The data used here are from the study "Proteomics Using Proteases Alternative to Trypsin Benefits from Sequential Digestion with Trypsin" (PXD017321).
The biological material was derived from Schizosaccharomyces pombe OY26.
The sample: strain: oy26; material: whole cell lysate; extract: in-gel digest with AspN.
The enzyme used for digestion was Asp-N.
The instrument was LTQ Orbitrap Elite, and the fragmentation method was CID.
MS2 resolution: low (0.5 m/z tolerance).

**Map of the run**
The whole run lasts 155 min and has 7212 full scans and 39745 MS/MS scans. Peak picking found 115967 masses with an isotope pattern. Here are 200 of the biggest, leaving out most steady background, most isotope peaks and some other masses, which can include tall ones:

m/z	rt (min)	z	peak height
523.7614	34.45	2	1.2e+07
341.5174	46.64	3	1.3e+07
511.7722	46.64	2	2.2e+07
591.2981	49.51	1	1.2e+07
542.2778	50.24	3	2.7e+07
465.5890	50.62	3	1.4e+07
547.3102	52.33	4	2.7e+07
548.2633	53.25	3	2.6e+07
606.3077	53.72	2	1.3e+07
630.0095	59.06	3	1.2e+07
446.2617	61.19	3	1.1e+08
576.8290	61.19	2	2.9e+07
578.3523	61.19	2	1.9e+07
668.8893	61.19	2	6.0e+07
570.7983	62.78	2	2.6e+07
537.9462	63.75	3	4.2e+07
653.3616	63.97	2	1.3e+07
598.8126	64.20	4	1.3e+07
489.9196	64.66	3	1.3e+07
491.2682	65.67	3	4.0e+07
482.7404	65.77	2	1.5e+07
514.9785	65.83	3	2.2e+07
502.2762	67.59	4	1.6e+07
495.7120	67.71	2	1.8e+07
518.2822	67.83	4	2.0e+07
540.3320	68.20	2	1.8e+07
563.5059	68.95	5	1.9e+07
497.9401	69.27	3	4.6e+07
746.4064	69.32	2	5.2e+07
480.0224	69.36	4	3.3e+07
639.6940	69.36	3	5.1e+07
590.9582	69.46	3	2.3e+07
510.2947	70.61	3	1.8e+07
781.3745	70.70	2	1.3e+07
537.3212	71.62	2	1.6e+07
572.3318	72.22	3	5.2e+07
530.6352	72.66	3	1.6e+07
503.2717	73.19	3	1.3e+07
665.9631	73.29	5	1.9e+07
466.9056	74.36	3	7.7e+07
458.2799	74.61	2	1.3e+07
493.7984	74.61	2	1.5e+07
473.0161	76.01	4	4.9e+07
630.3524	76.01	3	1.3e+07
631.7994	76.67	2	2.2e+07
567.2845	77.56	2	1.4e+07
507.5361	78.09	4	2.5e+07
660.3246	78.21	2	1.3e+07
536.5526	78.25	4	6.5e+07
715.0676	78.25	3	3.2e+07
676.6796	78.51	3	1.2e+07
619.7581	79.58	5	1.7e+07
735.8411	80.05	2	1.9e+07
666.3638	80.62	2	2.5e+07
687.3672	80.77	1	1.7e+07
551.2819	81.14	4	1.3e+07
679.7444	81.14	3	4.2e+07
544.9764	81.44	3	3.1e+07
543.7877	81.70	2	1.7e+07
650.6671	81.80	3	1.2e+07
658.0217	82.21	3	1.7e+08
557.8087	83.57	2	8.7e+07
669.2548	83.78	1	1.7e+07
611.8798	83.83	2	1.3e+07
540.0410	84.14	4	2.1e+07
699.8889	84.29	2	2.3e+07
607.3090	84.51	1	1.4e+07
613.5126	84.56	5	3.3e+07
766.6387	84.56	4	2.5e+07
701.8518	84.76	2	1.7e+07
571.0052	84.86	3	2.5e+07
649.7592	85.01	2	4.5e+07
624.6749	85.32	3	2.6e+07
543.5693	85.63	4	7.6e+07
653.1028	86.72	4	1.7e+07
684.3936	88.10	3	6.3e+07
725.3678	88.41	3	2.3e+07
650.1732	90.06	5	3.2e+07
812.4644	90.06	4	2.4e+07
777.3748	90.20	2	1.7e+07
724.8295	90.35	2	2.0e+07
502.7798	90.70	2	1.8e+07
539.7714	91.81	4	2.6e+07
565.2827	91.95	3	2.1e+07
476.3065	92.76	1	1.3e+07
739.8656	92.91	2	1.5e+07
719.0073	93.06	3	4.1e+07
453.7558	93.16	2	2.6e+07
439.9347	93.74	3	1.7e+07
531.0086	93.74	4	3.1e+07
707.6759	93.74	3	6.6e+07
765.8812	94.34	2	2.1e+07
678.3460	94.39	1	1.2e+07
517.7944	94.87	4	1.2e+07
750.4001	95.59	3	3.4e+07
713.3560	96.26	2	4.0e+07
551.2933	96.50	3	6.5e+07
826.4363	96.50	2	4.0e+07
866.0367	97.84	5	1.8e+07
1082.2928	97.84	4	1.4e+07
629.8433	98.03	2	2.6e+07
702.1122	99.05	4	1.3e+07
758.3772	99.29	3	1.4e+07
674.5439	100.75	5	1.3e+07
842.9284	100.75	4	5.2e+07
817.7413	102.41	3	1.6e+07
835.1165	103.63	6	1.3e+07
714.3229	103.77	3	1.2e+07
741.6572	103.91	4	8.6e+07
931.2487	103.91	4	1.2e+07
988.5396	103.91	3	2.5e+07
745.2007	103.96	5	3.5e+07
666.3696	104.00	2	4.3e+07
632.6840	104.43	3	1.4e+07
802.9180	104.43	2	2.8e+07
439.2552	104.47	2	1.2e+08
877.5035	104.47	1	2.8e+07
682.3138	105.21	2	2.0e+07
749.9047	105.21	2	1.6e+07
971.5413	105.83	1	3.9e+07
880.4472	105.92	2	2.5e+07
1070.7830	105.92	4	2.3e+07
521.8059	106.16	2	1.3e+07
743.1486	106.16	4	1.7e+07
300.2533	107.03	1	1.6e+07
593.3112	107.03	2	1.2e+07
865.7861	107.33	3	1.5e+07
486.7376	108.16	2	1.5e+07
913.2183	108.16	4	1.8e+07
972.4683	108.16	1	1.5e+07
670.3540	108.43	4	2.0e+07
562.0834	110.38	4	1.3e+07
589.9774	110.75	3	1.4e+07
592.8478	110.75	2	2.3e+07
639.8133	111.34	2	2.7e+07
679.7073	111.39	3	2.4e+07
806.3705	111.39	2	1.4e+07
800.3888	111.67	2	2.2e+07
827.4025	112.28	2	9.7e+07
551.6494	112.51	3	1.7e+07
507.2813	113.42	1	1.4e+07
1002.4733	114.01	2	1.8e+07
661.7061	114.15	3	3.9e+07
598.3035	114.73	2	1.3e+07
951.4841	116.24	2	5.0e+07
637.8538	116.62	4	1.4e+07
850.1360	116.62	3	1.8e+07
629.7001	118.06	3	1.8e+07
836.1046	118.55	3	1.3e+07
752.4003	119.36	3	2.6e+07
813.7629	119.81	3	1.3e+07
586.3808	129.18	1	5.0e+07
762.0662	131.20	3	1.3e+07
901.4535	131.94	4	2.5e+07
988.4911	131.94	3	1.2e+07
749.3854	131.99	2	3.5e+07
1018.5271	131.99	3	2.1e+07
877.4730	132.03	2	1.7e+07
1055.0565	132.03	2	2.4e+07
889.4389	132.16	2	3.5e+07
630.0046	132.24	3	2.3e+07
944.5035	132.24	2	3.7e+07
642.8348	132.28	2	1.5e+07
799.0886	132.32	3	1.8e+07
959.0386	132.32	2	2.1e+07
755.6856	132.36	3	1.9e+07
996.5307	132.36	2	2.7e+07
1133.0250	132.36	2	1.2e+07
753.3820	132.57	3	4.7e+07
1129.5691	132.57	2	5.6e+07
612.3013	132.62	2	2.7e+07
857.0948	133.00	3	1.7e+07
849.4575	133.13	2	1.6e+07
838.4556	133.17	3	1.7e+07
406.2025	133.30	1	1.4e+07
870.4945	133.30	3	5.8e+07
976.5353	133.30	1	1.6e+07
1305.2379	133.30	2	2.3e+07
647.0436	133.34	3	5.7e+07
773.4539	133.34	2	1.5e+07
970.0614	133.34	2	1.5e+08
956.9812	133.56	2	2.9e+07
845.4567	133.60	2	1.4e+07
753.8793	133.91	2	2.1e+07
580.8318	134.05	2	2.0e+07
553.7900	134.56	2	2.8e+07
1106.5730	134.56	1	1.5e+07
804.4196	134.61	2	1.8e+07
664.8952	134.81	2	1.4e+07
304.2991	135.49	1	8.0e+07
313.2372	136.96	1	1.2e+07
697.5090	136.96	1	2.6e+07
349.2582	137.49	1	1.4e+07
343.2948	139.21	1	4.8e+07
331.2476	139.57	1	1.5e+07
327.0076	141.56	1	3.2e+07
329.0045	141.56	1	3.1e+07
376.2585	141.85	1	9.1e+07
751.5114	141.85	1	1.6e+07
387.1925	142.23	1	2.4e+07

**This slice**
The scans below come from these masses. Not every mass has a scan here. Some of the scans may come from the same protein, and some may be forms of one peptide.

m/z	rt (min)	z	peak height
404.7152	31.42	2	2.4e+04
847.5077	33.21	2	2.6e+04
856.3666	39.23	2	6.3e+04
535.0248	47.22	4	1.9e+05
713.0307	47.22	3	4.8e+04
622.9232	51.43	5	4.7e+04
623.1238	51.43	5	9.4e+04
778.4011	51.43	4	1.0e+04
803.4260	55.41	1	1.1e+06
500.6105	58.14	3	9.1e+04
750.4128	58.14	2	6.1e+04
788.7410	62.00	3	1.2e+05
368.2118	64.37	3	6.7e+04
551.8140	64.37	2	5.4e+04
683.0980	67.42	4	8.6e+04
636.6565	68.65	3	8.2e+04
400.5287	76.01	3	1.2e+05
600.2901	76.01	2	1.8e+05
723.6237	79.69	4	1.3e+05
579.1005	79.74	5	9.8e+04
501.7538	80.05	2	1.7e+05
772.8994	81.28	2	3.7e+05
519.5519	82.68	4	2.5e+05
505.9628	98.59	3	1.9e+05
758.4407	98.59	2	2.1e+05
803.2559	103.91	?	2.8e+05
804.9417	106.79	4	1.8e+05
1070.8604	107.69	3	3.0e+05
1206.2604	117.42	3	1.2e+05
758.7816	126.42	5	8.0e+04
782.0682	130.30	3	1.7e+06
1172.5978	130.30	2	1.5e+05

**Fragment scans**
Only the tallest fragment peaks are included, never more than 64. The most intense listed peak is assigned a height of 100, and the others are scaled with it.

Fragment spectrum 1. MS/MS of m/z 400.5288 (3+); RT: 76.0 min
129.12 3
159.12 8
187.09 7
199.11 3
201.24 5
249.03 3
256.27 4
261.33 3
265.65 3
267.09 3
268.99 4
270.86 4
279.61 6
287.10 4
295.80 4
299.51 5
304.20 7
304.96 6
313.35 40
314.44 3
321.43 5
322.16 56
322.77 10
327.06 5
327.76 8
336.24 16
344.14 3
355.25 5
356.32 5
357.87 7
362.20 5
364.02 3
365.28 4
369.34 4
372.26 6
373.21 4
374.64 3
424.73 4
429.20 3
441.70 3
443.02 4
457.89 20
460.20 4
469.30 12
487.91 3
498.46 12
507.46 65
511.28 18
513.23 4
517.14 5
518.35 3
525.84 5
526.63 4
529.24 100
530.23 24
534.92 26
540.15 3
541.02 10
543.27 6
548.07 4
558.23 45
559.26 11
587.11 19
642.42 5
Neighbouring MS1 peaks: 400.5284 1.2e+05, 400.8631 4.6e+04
Fragment ions: 529.24 y(4) | 642.42 y(5) +L | 322.16 y(5) 2+ | 507.46 y(8) 2+ +KNE | 187.09 b(2) +DA | 429.20 b(4) +KN | 558.23 b(5) +E | 336.24 b(6) 2+ +L | 469.30 b(8) 2+ +EH | 313.35 b(8) 3+ | 534.92 b(9) 2+ +M | 511.28 y(4)-H2O | 498.46 y(8)-H2O 2+ | 530.23 y(4) isotope | 559.26 b(5) isotope
Match: DAKNELEHML
Estimated confidence: confident, 99%
Source protein: Sporulation-specific protein 15 (spo15, Q10411)

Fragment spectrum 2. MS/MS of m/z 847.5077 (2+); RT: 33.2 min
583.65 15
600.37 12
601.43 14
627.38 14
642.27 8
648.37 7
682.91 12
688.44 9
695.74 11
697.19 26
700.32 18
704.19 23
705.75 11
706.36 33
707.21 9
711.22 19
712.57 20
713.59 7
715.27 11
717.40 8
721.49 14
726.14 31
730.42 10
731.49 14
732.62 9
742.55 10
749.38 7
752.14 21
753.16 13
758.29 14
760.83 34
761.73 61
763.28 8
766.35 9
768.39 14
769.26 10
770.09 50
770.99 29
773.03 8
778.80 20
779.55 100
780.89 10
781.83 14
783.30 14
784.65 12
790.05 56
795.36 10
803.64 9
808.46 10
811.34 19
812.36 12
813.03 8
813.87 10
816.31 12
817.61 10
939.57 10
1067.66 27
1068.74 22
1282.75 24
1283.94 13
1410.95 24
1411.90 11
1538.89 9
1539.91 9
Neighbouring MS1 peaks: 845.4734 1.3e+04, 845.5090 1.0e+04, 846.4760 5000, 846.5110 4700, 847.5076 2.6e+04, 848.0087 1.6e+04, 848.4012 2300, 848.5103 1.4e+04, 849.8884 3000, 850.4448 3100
Fragment ions: 627.38 y(5) | 790.05 y(13) 2+ | 811.34 b(7) | 939.57 b(8) +K | 1067.66 b(9) +K | 1282.75 b(11) +SK | 1410.95 b(12) +K | 706.36 b(12) 2+ | 1538.89 b(13) +Q | 770.09 b(13) 2+ | 812.36 b(7) isotope | 1068.74 b(9) isotope | 1283.94 b(11) isotope | 1411.90 b(12) isotope | 1539.91 b(13) isotope
Match: DELLALRKKSKKQH
Estimated confidence: confident, 99%
Source protein: Sporulation-specific protein 15 (spo15, Q10411)

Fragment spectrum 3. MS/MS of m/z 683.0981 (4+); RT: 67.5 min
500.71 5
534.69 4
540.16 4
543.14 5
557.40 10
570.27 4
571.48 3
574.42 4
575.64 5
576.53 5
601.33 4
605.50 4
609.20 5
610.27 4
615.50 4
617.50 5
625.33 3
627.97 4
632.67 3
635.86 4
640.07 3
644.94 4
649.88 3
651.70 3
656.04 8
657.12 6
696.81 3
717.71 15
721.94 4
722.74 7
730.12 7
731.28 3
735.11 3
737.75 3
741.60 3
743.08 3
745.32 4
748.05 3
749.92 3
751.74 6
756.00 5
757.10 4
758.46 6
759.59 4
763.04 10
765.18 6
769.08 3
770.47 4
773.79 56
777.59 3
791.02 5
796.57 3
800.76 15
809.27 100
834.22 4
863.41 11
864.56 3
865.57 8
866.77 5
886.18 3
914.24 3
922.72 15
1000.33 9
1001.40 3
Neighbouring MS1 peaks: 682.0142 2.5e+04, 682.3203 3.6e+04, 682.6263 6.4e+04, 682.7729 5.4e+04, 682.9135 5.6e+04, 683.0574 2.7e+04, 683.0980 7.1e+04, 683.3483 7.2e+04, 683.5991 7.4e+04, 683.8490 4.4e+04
Fragment ions: 773.79 y(13) 2+ | 809.27 y(14) 2+ +A | 922.72 y(16) 2+ +NI | 1000.33 b(9) | 557.40 b(10) 2+ +I | 863.41 b(16)-NH3 2+ or b(16)-H2O 2+ | 1001.40 b(9) isotope
Match: DDLKNNGENIASLQTEIEKKRAEN
Estimated confidence: confident, 99%
Source protein: Sporulation-specific protein 15 (spo15, Q10411)

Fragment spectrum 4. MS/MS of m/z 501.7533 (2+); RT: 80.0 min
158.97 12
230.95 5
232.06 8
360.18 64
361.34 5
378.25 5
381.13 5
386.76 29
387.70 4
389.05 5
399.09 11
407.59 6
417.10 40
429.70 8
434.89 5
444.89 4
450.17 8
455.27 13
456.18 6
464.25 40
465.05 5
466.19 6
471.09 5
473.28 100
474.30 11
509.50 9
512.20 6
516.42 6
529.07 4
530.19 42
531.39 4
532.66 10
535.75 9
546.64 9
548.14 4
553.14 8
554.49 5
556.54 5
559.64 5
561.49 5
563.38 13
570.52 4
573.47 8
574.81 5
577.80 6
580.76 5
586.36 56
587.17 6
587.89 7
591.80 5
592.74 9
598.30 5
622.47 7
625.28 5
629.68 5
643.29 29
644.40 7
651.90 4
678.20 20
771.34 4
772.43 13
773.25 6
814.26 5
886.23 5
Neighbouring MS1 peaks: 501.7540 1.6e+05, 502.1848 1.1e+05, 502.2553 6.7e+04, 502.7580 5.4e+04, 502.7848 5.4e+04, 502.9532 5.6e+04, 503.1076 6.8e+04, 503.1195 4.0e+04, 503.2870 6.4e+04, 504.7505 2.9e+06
Fragment ions: 232.06 y(2) +RG | 360.18 y(3) +Q | 473.28 y(4) +I | 586.36 y(5) +L | 772.43 y(6) +W | 386.76 y(6) 2+ | 230.95 b(2) +DD | 417.10 b(3) +W | 530.19 b(4) +L | 643.29 b(5) +I | 771.34 b(6) +Q | 464.25 b(7) 2+ +R | 399.09 b(3)-H2O | 512.20 b(4)-H2O | 625.28 b(5)-H2O | 389.05 a(3) | 455.27 y(4)-H2O or b(7)-H2O 2+ | 158.97 immonium W | 361.34 y(3) isotope | 474.30 y(4) isotope | 587.17 y(5) isotope | 644.40 b(5) isotope | 773.25 y(6) isotope
Match: DDWLIQRG
Estimated confidence: confident, 99%
Source protein: Sporulation-specific protein 15 (spo15, Q10411)

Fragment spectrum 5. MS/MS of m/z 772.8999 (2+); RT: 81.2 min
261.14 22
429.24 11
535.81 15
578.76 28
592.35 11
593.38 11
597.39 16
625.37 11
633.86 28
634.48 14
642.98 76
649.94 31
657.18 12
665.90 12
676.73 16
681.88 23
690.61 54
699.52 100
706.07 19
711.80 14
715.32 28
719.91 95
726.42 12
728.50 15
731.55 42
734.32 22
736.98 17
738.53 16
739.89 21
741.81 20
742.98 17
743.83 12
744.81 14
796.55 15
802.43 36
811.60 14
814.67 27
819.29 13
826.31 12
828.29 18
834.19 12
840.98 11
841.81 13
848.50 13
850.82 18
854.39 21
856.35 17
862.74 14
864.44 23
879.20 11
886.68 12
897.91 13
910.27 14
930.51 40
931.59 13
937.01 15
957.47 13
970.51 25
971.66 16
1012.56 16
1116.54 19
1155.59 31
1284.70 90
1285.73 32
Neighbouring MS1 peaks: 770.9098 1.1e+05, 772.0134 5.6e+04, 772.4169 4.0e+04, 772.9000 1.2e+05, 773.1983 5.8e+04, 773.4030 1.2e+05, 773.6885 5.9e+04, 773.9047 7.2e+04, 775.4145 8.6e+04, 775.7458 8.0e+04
Fragment ions: 261.14 y(2) +LE | 731.55 y(6) | 802.43 y(7) +A | 930.51 y(8) +Q | 1116.54 y(10) +SV | 665.90 y(12) 2+ +LT | 429.24 b(4) | 970.51 b(9) | 1155.59 b(11) +NA | 1284.70 b(12) +E | 642.98 b(12) 2+ | 699.52 b(13) 2+ +L | 1012.56 y(9)-NH3 | 597.39 b(6)-H2O | 726.42 b(7)-NH3 | 931.59 y(8) isotope | 971.66 b(9) isotope | 1285.73 b(12) isotope
Match: DVLTSVQARNAELE
Estimated confidence: confident, 99%
Source protein: Sporulation-specific protein 15 (spo15, Q10411)

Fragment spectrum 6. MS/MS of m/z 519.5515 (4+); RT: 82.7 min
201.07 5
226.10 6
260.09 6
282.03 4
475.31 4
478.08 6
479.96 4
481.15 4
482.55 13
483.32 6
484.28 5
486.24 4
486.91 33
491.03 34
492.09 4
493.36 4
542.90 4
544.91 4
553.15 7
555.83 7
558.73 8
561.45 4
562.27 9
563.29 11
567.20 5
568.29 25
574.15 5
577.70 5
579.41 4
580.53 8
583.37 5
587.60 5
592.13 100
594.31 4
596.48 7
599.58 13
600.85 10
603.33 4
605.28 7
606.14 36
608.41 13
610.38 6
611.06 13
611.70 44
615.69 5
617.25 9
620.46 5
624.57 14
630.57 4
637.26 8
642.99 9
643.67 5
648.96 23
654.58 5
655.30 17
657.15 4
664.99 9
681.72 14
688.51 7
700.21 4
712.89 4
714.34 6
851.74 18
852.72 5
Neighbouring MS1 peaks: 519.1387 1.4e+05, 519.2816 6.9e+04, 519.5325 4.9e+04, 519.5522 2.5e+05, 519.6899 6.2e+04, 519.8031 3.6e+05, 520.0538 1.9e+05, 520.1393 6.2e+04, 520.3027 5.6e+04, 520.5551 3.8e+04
Fragment ions: 714.34 y(6) | 542.90 y(9) 2+ +IEK | 624.57 y(10) 2+ +Y | 688.51 y(11) 2+ +K | 611.70 y(15) 3+ | 700.21 b(6) | 617.25 b(10) 2+ | 681.72 b(11) 2+ +K | 611.06 b(15) 3+ | 648.96 b(16) 3+ +L | 226.10 b(2)-H2O | 608.41 b(10)-H2O 2+
Match: DKTNQLKYIEKNVQKLL
Estimated confidence: confident, 99%
Source protein: Sporulation-specific protein 15 (spo15, Q10411)

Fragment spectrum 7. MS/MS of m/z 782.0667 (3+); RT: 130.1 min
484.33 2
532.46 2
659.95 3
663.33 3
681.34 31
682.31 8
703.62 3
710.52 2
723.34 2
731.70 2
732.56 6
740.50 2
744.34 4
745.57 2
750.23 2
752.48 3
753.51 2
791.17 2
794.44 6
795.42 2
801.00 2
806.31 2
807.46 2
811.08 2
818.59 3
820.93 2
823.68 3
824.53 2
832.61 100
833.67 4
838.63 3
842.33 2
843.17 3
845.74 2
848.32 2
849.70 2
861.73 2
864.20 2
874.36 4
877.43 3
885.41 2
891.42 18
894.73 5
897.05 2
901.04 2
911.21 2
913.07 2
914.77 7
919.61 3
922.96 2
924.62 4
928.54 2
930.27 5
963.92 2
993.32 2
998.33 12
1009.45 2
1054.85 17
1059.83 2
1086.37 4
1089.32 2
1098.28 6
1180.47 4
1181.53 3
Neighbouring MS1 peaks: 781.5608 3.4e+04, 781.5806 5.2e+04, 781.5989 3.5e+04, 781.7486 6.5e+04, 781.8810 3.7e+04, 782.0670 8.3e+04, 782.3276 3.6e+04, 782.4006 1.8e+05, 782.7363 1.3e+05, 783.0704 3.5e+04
Fragment ions: 681.34 y(6) | 794.44 y(7) +I | 891.42 y(15) 2+ | 1180.47 b(10) | 832.61 b(14) 2+ | 924.62 b(16) 2+ +PS | 998.33 b(17) 2+ +F | 1054.85 b(18) 2+ +L | 1098.28 b(19) 2+ +S | 663.33 y(6)-H2O | 682.31 y(6) isotope | 795.42 y(7) isotope | 1181.53 b(10) isotope
Match: DKAFTNEQFVKELIPSFLSM
Estimated confidence: probable, 90%
Source protein: Aromatic amino acid aminotransferase C56E4.03 (SPAC56E4.03, O14192)

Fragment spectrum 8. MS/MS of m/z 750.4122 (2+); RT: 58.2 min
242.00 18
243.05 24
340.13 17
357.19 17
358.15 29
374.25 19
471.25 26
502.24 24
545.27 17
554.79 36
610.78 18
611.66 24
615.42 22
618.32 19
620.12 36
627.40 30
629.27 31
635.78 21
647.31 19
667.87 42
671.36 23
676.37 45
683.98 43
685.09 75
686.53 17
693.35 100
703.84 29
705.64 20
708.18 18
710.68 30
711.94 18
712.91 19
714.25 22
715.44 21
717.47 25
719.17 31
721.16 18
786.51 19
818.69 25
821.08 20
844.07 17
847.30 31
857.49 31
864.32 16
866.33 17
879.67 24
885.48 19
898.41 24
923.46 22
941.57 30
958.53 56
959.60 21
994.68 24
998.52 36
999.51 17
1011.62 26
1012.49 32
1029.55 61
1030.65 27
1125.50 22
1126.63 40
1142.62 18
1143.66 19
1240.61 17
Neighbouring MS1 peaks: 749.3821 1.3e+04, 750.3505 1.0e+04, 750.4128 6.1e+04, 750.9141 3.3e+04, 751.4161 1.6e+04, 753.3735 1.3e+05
Fragment ions: 374.25 y(3) +NQL | 502.24 y(4) +K | 615.42 y(5) +L | 857.49 y(7) +NK | 958.53 y(8) +T | 1029.55 y(9) +A | 1142.62 y(10) +L | 635.78 y(11) 2+ +Q | 693.35 y(12) 2+ +N | 358.15 b(3) +DNQ | 471.25 b(4) +L | 885.48 b(8) | 998.52 b(9) +L | 1126.63 b(10) +K | 1240.61 b(11) +N | 685.09 b(12) 2+ +Q | 357.19 y(3)-NH3 | 1011.62 y(9)-H2O | 340.13 b(3)-H2O | 959.60 y(8) isotope | 999.51 b(9) isotope | 1030.65 y(9) isotope
Match: DNQLATNKLKNQL
Estimated confidence: confident, 99%
Source protein: Sporulation-specific protein 15 (spo15, Q10411)

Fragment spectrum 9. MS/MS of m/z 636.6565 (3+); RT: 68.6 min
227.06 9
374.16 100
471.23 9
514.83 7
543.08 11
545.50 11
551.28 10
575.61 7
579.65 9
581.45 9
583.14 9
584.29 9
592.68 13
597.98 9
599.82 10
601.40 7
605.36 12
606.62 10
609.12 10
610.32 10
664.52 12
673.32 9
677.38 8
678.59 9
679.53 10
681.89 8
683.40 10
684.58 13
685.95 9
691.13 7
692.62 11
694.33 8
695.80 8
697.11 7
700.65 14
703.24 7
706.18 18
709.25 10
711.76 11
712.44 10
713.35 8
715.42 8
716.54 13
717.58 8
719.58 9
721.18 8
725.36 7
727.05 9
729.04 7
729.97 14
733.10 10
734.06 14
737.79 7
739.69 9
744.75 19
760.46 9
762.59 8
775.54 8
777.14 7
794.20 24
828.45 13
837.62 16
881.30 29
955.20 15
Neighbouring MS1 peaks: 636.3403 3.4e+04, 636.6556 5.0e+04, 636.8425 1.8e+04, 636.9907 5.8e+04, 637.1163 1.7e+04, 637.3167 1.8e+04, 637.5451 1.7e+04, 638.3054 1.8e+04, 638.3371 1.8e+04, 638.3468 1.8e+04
Fragment ions: 551.28 y(5) | 664.52 y(6) +L | 715.42 b(7) | 828.45 b(8) +I | 471.23 b(9) 2+ +L | 514.83 b(10) 2+ +S | 679.53 b(13) 2+ +SEL | 729.97 b(14) 2+ +T | 794.20 b(15) 2+ +K | 837.62 b(16) 2+ +S | 881.30 b(17) 2+ +S | 775.54 y(7)-H2O
Match: DAKNTNAILSSELTKSSE
Estimated confidence: confident, 99%
Source protein: Sporulation-specific protein 15 (spo15, Q10411)

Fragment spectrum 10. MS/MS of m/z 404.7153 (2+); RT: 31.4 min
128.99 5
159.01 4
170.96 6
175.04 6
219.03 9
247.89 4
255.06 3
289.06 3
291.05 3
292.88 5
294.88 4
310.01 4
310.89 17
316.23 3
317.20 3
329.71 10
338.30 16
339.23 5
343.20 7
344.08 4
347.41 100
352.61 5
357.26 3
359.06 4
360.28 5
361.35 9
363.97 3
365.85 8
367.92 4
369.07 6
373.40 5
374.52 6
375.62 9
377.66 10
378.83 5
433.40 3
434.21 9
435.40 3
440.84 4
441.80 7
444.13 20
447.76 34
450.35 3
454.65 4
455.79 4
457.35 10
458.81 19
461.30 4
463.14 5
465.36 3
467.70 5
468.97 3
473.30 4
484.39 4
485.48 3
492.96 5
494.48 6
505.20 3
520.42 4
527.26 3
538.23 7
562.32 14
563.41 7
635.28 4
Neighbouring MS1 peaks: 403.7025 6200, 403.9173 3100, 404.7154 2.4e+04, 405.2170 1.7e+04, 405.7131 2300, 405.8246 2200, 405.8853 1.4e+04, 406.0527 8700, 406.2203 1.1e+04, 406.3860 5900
Fragment ions: 434.21 y(4) | 562.32 y(5) +K | 347.41 y(6) 2+ +M | 338.30 y(6)-H2O 2+ | 219.03 y(2) or a(2) | 435.40 y(4) isotope
Match: DMKKSLS
Estimated confidence: likely, 75%
Source protein: Sporulation-specific protein 15 (spo15, Q10411), if the peptide is right

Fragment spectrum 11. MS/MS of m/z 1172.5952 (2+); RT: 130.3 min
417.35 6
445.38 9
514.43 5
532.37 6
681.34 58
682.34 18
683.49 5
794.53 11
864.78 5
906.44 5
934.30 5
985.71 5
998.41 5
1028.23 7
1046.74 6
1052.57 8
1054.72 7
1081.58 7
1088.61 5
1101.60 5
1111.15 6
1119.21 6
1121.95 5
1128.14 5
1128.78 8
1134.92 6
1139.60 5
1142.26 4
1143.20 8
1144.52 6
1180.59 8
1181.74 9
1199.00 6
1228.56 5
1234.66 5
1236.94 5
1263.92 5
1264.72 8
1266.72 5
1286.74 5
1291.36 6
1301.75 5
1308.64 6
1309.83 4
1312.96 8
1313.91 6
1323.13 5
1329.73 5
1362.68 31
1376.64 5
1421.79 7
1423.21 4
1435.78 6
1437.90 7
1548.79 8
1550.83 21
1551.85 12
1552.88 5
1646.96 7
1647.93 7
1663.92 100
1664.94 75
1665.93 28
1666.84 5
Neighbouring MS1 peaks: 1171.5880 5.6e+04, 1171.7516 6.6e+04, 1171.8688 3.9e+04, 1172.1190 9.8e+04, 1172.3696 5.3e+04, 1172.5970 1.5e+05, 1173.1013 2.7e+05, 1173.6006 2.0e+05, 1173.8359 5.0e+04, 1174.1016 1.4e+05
Same neutral mass as scan 7, at another charge and at about the same time. The peaks in common include scan 7's b(10), y(6) and y(7).
Fragment ions: 681.34 y(6) | 794.53 y(7) +I | 1081.58 b(9) | 1180.59 b(10) +V | 1308.64 b(11) +K | 1550.83 b(13) +EL | 1663.92 b(14) +I | 445.38 b(4)-NH3 | 1646.96 b(14)-NH3 | 906.44 a(8) | 682.34 y(6) isotope | 1309.83 b(11) isotope | 1551.85 b(13) isotope | 1647.93 b(14)-NH3 isotope | 1664.94 b(14) isotope
Match: DKAFTNEQFVKELIPSFLSM
Estimated confidence: probable, 90%
Source protein: Aromatic amino acid aminotransferase C56E4.03 (SPAC56E4.03, O14192)

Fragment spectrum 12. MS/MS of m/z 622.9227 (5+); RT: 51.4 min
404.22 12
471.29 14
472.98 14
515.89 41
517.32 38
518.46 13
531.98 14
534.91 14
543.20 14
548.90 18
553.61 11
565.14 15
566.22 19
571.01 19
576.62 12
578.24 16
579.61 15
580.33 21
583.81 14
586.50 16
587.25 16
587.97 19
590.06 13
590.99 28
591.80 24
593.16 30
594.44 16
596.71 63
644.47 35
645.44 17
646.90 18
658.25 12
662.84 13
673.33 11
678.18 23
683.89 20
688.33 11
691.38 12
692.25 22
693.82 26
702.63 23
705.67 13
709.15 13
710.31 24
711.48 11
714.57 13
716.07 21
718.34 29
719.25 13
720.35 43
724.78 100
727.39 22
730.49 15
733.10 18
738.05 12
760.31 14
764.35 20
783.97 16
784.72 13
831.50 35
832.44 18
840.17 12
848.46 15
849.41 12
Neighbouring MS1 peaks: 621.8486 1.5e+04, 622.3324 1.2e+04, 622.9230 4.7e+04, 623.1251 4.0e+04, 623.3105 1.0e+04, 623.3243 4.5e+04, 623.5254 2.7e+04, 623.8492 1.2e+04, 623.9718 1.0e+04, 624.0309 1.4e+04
Fragment ions: 730.49 y(6) | 831.50 y(7) +T | 783.97 y(13) 2+ | 848.46 y(14) 2+ +E | 644.47 b(11) 2+ | 515.89 b(13) 3+ +QE | 596.71 b(15) 3+ +LE | 832.44 y(7) isotope
Match: DTSFKKLNESHQELENNHQTITKQLK
Estimated confidence: confident, 98%
Source protein: Sporulation-specific protein 15 (spo15, Q10411)

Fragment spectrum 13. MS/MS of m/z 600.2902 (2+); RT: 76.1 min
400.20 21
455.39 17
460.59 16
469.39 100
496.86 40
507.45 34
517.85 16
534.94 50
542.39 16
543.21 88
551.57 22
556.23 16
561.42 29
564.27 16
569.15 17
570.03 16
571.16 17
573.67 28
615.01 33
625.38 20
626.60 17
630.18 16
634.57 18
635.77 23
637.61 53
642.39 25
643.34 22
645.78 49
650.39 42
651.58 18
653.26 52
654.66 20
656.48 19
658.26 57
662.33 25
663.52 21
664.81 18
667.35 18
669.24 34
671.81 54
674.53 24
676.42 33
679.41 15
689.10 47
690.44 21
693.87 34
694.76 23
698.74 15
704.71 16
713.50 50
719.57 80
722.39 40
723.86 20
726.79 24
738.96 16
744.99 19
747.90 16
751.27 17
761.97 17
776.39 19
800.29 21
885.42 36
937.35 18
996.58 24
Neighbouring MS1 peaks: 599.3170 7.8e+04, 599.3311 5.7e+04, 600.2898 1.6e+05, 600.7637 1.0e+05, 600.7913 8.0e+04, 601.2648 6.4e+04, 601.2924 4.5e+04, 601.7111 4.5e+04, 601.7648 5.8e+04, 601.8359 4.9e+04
The same neutral mass as scan 1, at another charge and at about the same time. Recurring here: that scan's b(9) 2+, y(5) and y(8) 2+.
Fragment ions: 400.20 y(3) +HML | 642.39 y(5) +LE | 885.42 y(7) +NE | 507.45 y(8) 2+ +K | 800.29 b(7) | 937.35 b(8) +H | 534.94 b(9) 2+ +M
Match: DAKNELEHML
Estimated confidence: confident, 99%
Source protein: Sporulation-specific protein 15 (spo15, Q10411)

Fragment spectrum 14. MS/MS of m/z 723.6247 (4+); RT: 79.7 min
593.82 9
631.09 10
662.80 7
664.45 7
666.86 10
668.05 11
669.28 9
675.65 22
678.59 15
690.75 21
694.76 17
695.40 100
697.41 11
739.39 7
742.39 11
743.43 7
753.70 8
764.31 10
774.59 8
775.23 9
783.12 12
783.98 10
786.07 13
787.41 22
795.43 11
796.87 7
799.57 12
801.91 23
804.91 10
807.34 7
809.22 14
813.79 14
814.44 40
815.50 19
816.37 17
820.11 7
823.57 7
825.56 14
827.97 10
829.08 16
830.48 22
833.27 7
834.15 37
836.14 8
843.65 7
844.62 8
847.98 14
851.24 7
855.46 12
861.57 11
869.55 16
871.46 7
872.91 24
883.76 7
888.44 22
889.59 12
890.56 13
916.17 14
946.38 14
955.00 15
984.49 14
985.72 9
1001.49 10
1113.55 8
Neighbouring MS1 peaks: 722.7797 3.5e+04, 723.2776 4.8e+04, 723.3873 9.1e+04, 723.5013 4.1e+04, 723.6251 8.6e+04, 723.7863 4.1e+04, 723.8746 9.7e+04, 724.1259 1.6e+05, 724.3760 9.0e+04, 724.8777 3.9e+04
Fragment ions: 888.44 y(8) | 1001.49 y(9) +L | 675.65 y(12) 2+ +YGK | 739.39 y(13) 2+ +K | 783.12 y(14) 2+ +S | 883.76 y(23) 3+ | 742.39 b(6) | 855.46 b(7) +L | 984.49 b(8) +E | 1113.55 b(9) +E | 664.45 b(11) 2+ +LT | 814.44 y(7)-NH3 | 871.46 y(8)-NH3 | 815.50 y(7)-NH3 isotope | 889.59 y(8) isotope
Match: DQRNVELEELTSKYGKLGEENAQIK
Estimated confidence: confident, 99%
Source protein: Sporulation-specific protein 15 (spo15, Q10411)

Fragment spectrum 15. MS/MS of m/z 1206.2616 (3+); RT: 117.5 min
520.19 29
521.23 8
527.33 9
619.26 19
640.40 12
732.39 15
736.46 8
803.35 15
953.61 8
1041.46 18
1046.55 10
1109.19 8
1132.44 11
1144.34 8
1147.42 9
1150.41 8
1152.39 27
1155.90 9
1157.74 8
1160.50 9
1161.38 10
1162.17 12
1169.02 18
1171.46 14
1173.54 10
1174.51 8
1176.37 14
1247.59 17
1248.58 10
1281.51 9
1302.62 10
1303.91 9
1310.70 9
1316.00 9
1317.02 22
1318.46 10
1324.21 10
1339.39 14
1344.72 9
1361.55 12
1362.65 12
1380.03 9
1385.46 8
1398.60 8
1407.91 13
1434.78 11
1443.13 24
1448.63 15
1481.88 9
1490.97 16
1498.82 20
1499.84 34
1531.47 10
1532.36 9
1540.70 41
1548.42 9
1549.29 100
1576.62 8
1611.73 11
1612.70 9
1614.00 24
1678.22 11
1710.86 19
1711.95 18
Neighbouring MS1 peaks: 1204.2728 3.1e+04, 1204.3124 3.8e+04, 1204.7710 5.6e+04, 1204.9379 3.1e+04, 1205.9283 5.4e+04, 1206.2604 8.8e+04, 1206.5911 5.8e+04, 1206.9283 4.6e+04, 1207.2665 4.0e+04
Fragment ions: 520.19 y(4) | 619.26 y(5) +V | 732.39 y(6) +L | 803.35 y(7) +A | 1046.55 y(9) +NE | 1160.50 y(10) +N | 1247.59 y(11) +S | 1361.55 y(12) +N | 1448.63 y(13) +S | 1576.62 y(14) +Q | 953.61 y(17) 2+ +SLE | 1611.73 b(14) | 1710.86 b(15) +V | 1443.13 b(26) 2+ | 1540.70 b(28)-NH3 2+ | 521.23 y(4) isotope | 1248.58 y(11) isotope | 1362.65 y(12) isotope | 1612.70 b(14) isotope | 1711.95 b(15) isotope
Match: DALEQLTNEKNELIVSLEQSNSNNEALVEERS at M+1
Estimated confidence: likely, 70%
Next best: DALEQLTNEKN(deam)ELIVSLEQSNSNNEALVEERS - unlikely, 5%
The extra dalton could be deamidation or an isotope peak.
Source protein: Sporulation-specific protein 15 (spo15, Q10411), if the peptide is right

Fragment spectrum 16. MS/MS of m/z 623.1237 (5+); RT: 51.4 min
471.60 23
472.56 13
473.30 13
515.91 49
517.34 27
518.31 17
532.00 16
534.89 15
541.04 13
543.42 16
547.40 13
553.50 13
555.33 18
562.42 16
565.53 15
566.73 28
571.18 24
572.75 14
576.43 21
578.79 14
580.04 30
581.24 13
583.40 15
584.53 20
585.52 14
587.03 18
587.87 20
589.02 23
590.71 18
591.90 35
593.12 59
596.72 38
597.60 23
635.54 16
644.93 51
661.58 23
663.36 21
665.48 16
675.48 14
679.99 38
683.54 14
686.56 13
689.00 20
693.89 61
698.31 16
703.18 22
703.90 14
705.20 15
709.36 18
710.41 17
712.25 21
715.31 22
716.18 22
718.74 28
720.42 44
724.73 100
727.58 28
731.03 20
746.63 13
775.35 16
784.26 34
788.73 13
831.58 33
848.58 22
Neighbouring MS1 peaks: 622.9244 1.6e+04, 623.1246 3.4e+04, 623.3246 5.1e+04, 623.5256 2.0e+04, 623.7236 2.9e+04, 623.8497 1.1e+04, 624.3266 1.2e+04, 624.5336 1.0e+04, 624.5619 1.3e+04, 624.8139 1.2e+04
Fragment ions: 831.58 y(7) | 784.26 y(13) 2+ | 848.58 y(14) 2+ +E | 515.91 b(13) 3+
Match: DTSFKKLNESHQELENNHQTITKQLK at M+1
Estimated confidence: likely, 70%
Source protein: Sporulation-specific protein 15 (spo15, Q10411), if the peptide is right

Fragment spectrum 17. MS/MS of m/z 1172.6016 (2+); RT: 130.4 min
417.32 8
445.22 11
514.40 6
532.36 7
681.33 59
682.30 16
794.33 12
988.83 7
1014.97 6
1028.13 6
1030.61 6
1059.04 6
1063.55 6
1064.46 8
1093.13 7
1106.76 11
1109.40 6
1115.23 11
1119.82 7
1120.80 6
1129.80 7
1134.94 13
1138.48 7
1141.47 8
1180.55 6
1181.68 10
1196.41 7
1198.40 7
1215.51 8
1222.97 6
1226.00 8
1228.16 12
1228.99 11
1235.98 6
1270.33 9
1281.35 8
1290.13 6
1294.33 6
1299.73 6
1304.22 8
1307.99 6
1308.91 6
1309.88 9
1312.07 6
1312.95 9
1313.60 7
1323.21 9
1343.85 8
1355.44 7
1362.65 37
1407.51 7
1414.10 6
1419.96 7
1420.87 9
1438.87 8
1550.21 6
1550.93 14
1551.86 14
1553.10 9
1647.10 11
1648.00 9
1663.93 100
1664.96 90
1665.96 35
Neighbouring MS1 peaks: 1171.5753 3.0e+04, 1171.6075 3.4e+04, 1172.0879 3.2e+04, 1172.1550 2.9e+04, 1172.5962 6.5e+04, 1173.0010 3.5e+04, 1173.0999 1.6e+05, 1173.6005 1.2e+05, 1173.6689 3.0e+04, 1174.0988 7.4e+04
The same neutral mass as scan 7, at another charge and at about the same time. The peaks in common include scan 7's b(10), y(6) and y(7).
Fragment ions: 681.33 y(6) | 794.33 y(7) +I | 1115.23 y(19) 2+ | 1180.55 b(10) | 1308.91 b(11) +K | 1550.93 b(13) +EL | 1663.93 b(14) +I | 445.22 b(4)-NH3 | 1063.55 b(9)-H2O | 1064.46 b(9)-NH3 | 1420.87 b(12)-NH3 | 682.30 y(6) isotope | 1551.86 b(13) isotope | 1664.96 b(14) isotope
Match: DKAFTNEQFVKELIPSFLSM
Estimated confidence: probable, 90%
Source protein: Aromatic amino acid aminotransferase C56E4.03 (SPAC56E4.03, O14192)

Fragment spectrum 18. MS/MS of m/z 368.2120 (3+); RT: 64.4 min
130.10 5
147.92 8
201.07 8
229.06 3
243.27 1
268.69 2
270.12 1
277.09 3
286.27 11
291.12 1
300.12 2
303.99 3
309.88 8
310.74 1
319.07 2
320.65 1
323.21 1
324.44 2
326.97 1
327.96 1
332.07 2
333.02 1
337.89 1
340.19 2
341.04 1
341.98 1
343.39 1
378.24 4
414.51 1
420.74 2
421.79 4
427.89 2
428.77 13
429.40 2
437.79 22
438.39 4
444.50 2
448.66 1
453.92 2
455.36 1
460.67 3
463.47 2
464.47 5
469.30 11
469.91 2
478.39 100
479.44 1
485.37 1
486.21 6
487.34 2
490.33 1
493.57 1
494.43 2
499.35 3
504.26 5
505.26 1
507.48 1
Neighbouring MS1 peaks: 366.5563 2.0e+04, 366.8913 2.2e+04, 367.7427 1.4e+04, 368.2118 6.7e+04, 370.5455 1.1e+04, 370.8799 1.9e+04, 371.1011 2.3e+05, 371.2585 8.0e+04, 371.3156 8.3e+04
Fragment ions: 147.92 y(1) +E | 504.26 y(4) +RSL | 437.79 y(7) 2+ +RTL | 229.06 b(2) +DL | 378.24 b(6) 2+ | 421.79 b(7) 2+ +S | 478.39 b(8) 2+ +L | 130.10 y(1)-H2O | 428.77 y(7)-H2O 2+ | 286.27 y(7)-H2O 3+ | 469.30 b(8)-H2O 2+ | 201.07 a(2) | 505.26 y(4) isotope
Match: DLRTLRSLE
Estimated confidence: confident, 99%
Source protein: Sporulation-specific protein 15 (spo15, Q10411)

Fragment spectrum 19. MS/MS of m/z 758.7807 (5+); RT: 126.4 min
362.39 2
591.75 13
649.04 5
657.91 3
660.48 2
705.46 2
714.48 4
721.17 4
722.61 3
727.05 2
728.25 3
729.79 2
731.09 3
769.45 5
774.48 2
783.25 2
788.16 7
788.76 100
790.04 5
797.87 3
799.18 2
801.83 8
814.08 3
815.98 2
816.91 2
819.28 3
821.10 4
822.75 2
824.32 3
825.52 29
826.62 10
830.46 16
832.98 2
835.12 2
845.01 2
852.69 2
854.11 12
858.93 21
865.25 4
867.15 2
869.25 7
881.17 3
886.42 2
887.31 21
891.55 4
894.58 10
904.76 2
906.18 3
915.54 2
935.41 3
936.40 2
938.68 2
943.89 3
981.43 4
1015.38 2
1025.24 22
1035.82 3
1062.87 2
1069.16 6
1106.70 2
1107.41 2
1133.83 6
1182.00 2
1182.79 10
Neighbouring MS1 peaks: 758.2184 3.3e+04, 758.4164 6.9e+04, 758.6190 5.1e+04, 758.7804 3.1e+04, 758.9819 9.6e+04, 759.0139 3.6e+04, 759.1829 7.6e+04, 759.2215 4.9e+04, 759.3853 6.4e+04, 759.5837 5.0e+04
Fragment ions: 788.76 y(20) 3+ | 1025.24 y(26) 3+ | 886.42 b(8)-H2O | 887.31 b(8)-NH3 or b(16)-H2O 2+
Match: DTYLPKSVC(cam)SYIPPVAGMFIWFEVDKSRYIHA
Estimated confidence: probable, 90%
Source protein: Aromatic amino acid aminotransferase C56E4.03 (SPAC56E4.03, O14192)

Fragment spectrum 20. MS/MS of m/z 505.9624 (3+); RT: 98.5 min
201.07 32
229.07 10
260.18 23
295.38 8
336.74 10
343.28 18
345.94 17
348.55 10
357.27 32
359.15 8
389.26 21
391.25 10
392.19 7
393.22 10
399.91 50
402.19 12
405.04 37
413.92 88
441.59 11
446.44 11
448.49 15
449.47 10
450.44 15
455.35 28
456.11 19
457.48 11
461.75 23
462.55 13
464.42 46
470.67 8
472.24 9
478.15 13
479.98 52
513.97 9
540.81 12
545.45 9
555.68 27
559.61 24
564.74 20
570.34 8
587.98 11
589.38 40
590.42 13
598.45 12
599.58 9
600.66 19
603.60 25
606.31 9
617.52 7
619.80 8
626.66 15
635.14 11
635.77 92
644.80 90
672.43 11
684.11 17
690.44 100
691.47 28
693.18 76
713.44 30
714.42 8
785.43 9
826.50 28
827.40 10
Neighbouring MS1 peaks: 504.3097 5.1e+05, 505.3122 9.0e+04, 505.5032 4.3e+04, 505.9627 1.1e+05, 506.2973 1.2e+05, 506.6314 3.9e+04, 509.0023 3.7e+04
Fragment ions: 260.18 y(2) +KL | 389.26 y(3) +E | 589.38 y(5) +VT | 295.38 y(5) 2+ | 690.44 y(6) +T | 345.94 y(6) 2+ | 402.19 y(7) 2+ +L | 644.80 y(11) 2+ | 229.07 b(2) +DL | 472.24 b(4) +SR | 713.44 b(6) +QL | 357.27 b(6) 2+ | 826.50 b(7) +L | 413.92 b(7) 2+ | 464.42 b(8) 2+ +T | 693.18 b(12) 2+ | 201.07 a(2) | 513.97 b(9) 2+ or y(9)-H2O 2+ | 590.42 y(5) isotope | 691.47 y(6) isotope | 714.42 b(6) isotope | 827.40 b(7) isotope
Match: DLSRQLLTVTEKL
Estimated confidence: confident, 99%
Source protein: Sporulation-specific protein 15 (spo15, Q10411)

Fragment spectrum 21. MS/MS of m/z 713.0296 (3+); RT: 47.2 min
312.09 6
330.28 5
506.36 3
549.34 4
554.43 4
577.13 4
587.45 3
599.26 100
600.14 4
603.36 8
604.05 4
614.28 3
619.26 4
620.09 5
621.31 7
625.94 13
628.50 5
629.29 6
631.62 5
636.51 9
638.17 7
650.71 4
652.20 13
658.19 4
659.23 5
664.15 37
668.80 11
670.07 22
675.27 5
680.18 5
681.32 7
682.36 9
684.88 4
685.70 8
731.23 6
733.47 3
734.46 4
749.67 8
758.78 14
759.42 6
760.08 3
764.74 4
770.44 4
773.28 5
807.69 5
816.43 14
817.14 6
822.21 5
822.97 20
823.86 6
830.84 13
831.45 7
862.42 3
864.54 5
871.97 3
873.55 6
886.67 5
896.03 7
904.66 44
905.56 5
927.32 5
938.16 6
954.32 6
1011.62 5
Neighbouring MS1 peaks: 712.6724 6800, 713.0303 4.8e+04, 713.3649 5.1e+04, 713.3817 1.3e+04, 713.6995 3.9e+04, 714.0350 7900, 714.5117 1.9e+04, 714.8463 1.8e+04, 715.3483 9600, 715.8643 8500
Fragment ions: 731.23 y(6) | 758.78 y(13) 2+ | 822.97 y(14) 2+ +K | 904.66 y(15) 2+ +Y | 636.51 y(16) 3+ +V | 670.07 y(17) 3+ +T | 330.28 b(3) +(ac)-STV | 621.31 b(5) +YK | 734.46 b(6) +L | 862.42 b(7) +K | 668.80 b(11) 2+ | 816.43 b(14) 2+ +APK | 625.94 b(16) 3+ +NE | 664.15 b(17) 3+ +D | 603.36 b(5)-H2O or y(15) 3+
Match: (ac)-STVYKLKTSERAPKNEDE
Estimated confidence: confident, 99%
Source protein: Ribosome biogenesis protein brx1 (brx1, Q9HGL6)

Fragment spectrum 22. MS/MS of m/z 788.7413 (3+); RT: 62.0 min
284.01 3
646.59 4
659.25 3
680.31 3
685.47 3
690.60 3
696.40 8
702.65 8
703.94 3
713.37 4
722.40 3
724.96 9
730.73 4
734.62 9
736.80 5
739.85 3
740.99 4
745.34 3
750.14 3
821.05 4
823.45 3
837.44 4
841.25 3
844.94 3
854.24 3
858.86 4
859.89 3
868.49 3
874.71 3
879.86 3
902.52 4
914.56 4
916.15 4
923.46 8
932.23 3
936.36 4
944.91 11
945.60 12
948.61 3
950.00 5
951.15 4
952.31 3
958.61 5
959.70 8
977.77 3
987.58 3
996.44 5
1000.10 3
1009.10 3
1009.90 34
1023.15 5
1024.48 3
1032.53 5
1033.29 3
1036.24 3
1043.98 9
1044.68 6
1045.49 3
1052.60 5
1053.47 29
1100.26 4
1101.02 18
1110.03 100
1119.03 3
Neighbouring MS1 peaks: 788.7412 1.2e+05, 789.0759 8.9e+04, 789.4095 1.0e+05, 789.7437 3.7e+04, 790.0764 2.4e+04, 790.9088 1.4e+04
Fragment ions: 703.94 y(12) 2+ | 958.61 b(9) | 844.94 b(15) 2+ | 944.91 b(17) 2+ +TV | 1009.90 b(18) 2+ +E | 1053.47 b(19) 2+ +S | 1110.03 b(20) 2+ +L | 1043.98 b(19)-H2O 2+ | 1101.02 b(20)-NH3 2+ or b(20)-H2O 2+
Match: DSVASLQKEC(cam)KIKSNTVESLQ
Estimated confidence: confident, 99%
Source protein: Sporulation-specific protein 15 (spo15, Q10411)

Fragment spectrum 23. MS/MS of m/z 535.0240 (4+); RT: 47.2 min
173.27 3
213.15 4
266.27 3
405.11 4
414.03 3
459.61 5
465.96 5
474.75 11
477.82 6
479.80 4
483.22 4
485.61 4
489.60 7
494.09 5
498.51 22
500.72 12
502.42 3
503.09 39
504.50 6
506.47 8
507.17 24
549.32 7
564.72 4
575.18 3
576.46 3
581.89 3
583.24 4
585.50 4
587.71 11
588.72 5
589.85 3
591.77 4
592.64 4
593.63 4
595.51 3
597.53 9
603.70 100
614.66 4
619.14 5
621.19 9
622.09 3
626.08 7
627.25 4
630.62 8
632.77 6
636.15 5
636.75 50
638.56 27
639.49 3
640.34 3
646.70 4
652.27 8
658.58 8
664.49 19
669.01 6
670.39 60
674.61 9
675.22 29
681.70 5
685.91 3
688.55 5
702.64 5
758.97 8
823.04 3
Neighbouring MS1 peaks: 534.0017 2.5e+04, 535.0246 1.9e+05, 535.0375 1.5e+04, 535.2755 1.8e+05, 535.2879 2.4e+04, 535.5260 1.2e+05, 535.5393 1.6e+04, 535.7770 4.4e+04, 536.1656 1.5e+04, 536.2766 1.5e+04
The same neutral mass as scan 21, in a different charge state and at about the same time. Recurring here: scan 21's b(5), y(13) 2+, y(14) 2+, y(16) 3+ and y(17) 3+.
Fragment ions: 587.71 y(10) 2+ | 638.56 y(11) 2+ +T | 758.97 y(13) 2+ +LK | 823.04 y(14) 2+ +K | 603.70 y(15) 3+ +Y | 636.75 y(16) 3+ +V | 670.39 y(17) 3+ +T | 621.19 b(5) | 597.53 y(15)-H2O 3+ | 622.09 b(5) isotope
Match: (ac)-STVYKLKTSERAPKNEDE
Estimated confidence: confident, 99%
Source protein: Ribosome biogenesis protein brx1 (brx1, Q9HGL6)

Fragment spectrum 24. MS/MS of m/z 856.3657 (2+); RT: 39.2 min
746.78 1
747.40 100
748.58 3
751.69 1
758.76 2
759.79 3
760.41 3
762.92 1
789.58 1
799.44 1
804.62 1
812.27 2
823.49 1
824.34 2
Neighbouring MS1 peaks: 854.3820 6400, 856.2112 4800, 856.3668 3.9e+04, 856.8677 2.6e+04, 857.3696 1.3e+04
Fragment ions: nothing assigned
Match: no peptide assigned

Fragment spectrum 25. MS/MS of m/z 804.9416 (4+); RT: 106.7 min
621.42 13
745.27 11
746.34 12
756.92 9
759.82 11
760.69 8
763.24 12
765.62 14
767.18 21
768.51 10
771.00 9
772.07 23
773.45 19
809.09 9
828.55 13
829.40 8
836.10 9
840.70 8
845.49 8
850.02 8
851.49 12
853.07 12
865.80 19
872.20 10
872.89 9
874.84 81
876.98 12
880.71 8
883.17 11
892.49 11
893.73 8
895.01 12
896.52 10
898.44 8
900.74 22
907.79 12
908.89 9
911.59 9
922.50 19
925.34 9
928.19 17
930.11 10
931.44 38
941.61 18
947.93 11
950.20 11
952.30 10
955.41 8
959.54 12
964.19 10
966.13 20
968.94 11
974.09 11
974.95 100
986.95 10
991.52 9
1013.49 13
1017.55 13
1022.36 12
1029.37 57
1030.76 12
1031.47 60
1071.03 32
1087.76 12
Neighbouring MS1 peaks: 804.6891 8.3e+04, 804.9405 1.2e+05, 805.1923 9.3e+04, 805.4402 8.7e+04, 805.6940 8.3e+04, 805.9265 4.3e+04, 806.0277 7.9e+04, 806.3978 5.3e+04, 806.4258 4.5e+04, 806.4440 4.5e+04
Fragment ions: 874.84 y(15) 2+ | 931.44 y(16) 2+ +L | 974.95 y(17) 2+ +S | 1031.47 y(18) 2+ +I | 1087.76 y(19) 2+ +I | 964.19 b(17) 2+ | 1029.37 b(27) 3+
Match: DVLKEKESLIISLEESLSNQRQKESSLL at M+1
Estimated confidence: likely, 70%
Next best: DVLKEKESLIISLEESLSN(deam)QRQKESSLL - unlikely, 10%
The extra dalton could be deamidation or an isotope peak.
Source protein: Sporulation-specific protein 15 (spo15, Q10411), if the peptide is right

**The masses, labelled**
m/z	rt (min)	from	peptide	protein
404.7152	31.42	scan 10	DMKKSLS (uncertain)	spo15, if the peptide is right
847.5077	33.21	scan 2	DELLALRKKSKKQH	spo15
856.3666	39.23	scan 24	unknown	-
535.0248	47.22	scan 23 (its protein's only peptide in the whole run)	(ac)-STVYKLKTSERAPKNEDE	brx1 (rests on one peptide)
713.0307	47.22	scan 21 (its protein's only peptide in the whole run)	(ac)-STVYKLKTSERAPKNEDE	brx1 (rests on one peptide)
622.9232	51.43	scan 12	DTSFKKLNESHQELENNHQTITKQLK	spo15
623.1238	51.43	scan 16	DTSFKKLNESHQELENNHQTITKQLK at M+1 (uncertain)	spo15, if the peptide is right
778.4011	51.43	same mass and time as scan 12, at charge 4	DTSFKKLNESHQELENNHQTITKQLK	spo15
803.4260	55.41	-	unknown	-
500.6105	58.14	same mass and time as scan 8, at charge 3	DNQLATNKLKNQL	spo15
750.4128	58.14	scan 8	DNQLATNKLKNQL	spo15
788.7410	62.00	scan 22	DSVASLQKEC(cam)KIKSNTVESLQ	spo15
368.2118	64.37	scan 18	DLRTLRSLE	spo15
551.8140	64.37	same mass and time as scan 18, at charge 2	DLRTLRSLE	spo15
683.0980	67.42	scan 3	DDLKNNGENIASLQTEIEKKRAEN	spo15
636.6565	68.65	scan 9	DAKNTNAILSSELTKSSE	spo15
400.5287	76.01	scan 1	DAKNELEHML	spo15
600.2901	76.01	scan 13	DAKNELEHML	spo15
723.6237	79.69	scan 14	DQRNVELEELTSKYGKLGEENAQIK	spo15
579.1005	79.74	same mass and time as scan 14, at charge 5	DQRNVELEELTSKYGKLGEENAQIK	spo15
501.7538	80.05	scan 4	DDWLIQRG	spo15
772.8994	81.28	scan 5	DVLTSVQARNAELE	spo15
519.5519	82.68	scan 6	DKTNQLKYIEKNVQKLL	spo15
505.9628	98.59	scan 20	DLSRQLLTVTEKL	spo15
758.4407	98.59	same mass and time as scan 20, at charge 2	DLSRQLLTVTEKL	spo15
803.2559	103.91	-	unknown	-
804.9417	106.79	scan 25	DVLKEKESLIISLEESLSNQRQKESSLL at M+1 (uncertain)	spo15, if the peptide is right
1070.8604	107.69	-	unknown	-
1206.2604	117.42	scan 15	DALEQLTNEKNELIVSLEQSNSNNEALVEERS at M+1 (uncertain)	spo15, if the peptide is right
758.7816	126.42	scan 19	DTYLPKSVC(cam)SYIPPVAGMFIWFEVDKSRYIHA	SPAC56E4.03
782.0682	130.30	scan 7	DKAFTNEQFVKELIPSFLSM	SPAC56E4.03
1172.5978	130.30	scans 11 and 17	DKAFTNEQFVKELIPSFLSM	SPAC56E4.03

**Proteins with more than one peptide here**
- Scans 1, 2, 3, 4, 5, 6, 8, 9, 12, 13, 14, 18, 20 and 22: 13 peptides of Sporulation-specific protein 15 (spo15, Q10411). These scans cover residues 205-217, 608-633, 742-759, 1018-1041, 1071-1087, 1091-1129, 1333-1340, 1387-1399, 1439-1448 and 1644-1687 of its 1957 residues. Scans 10, 15, 16 and 25 may belong here too.
- Scans 7, 11, 17 and 19: 2 peptides of Aromatic amino acid aminotransferase C56E4.03 (SPAC56E4.03, O14192). These scans cover residues 264-283 and 372-403 of its 474 residues.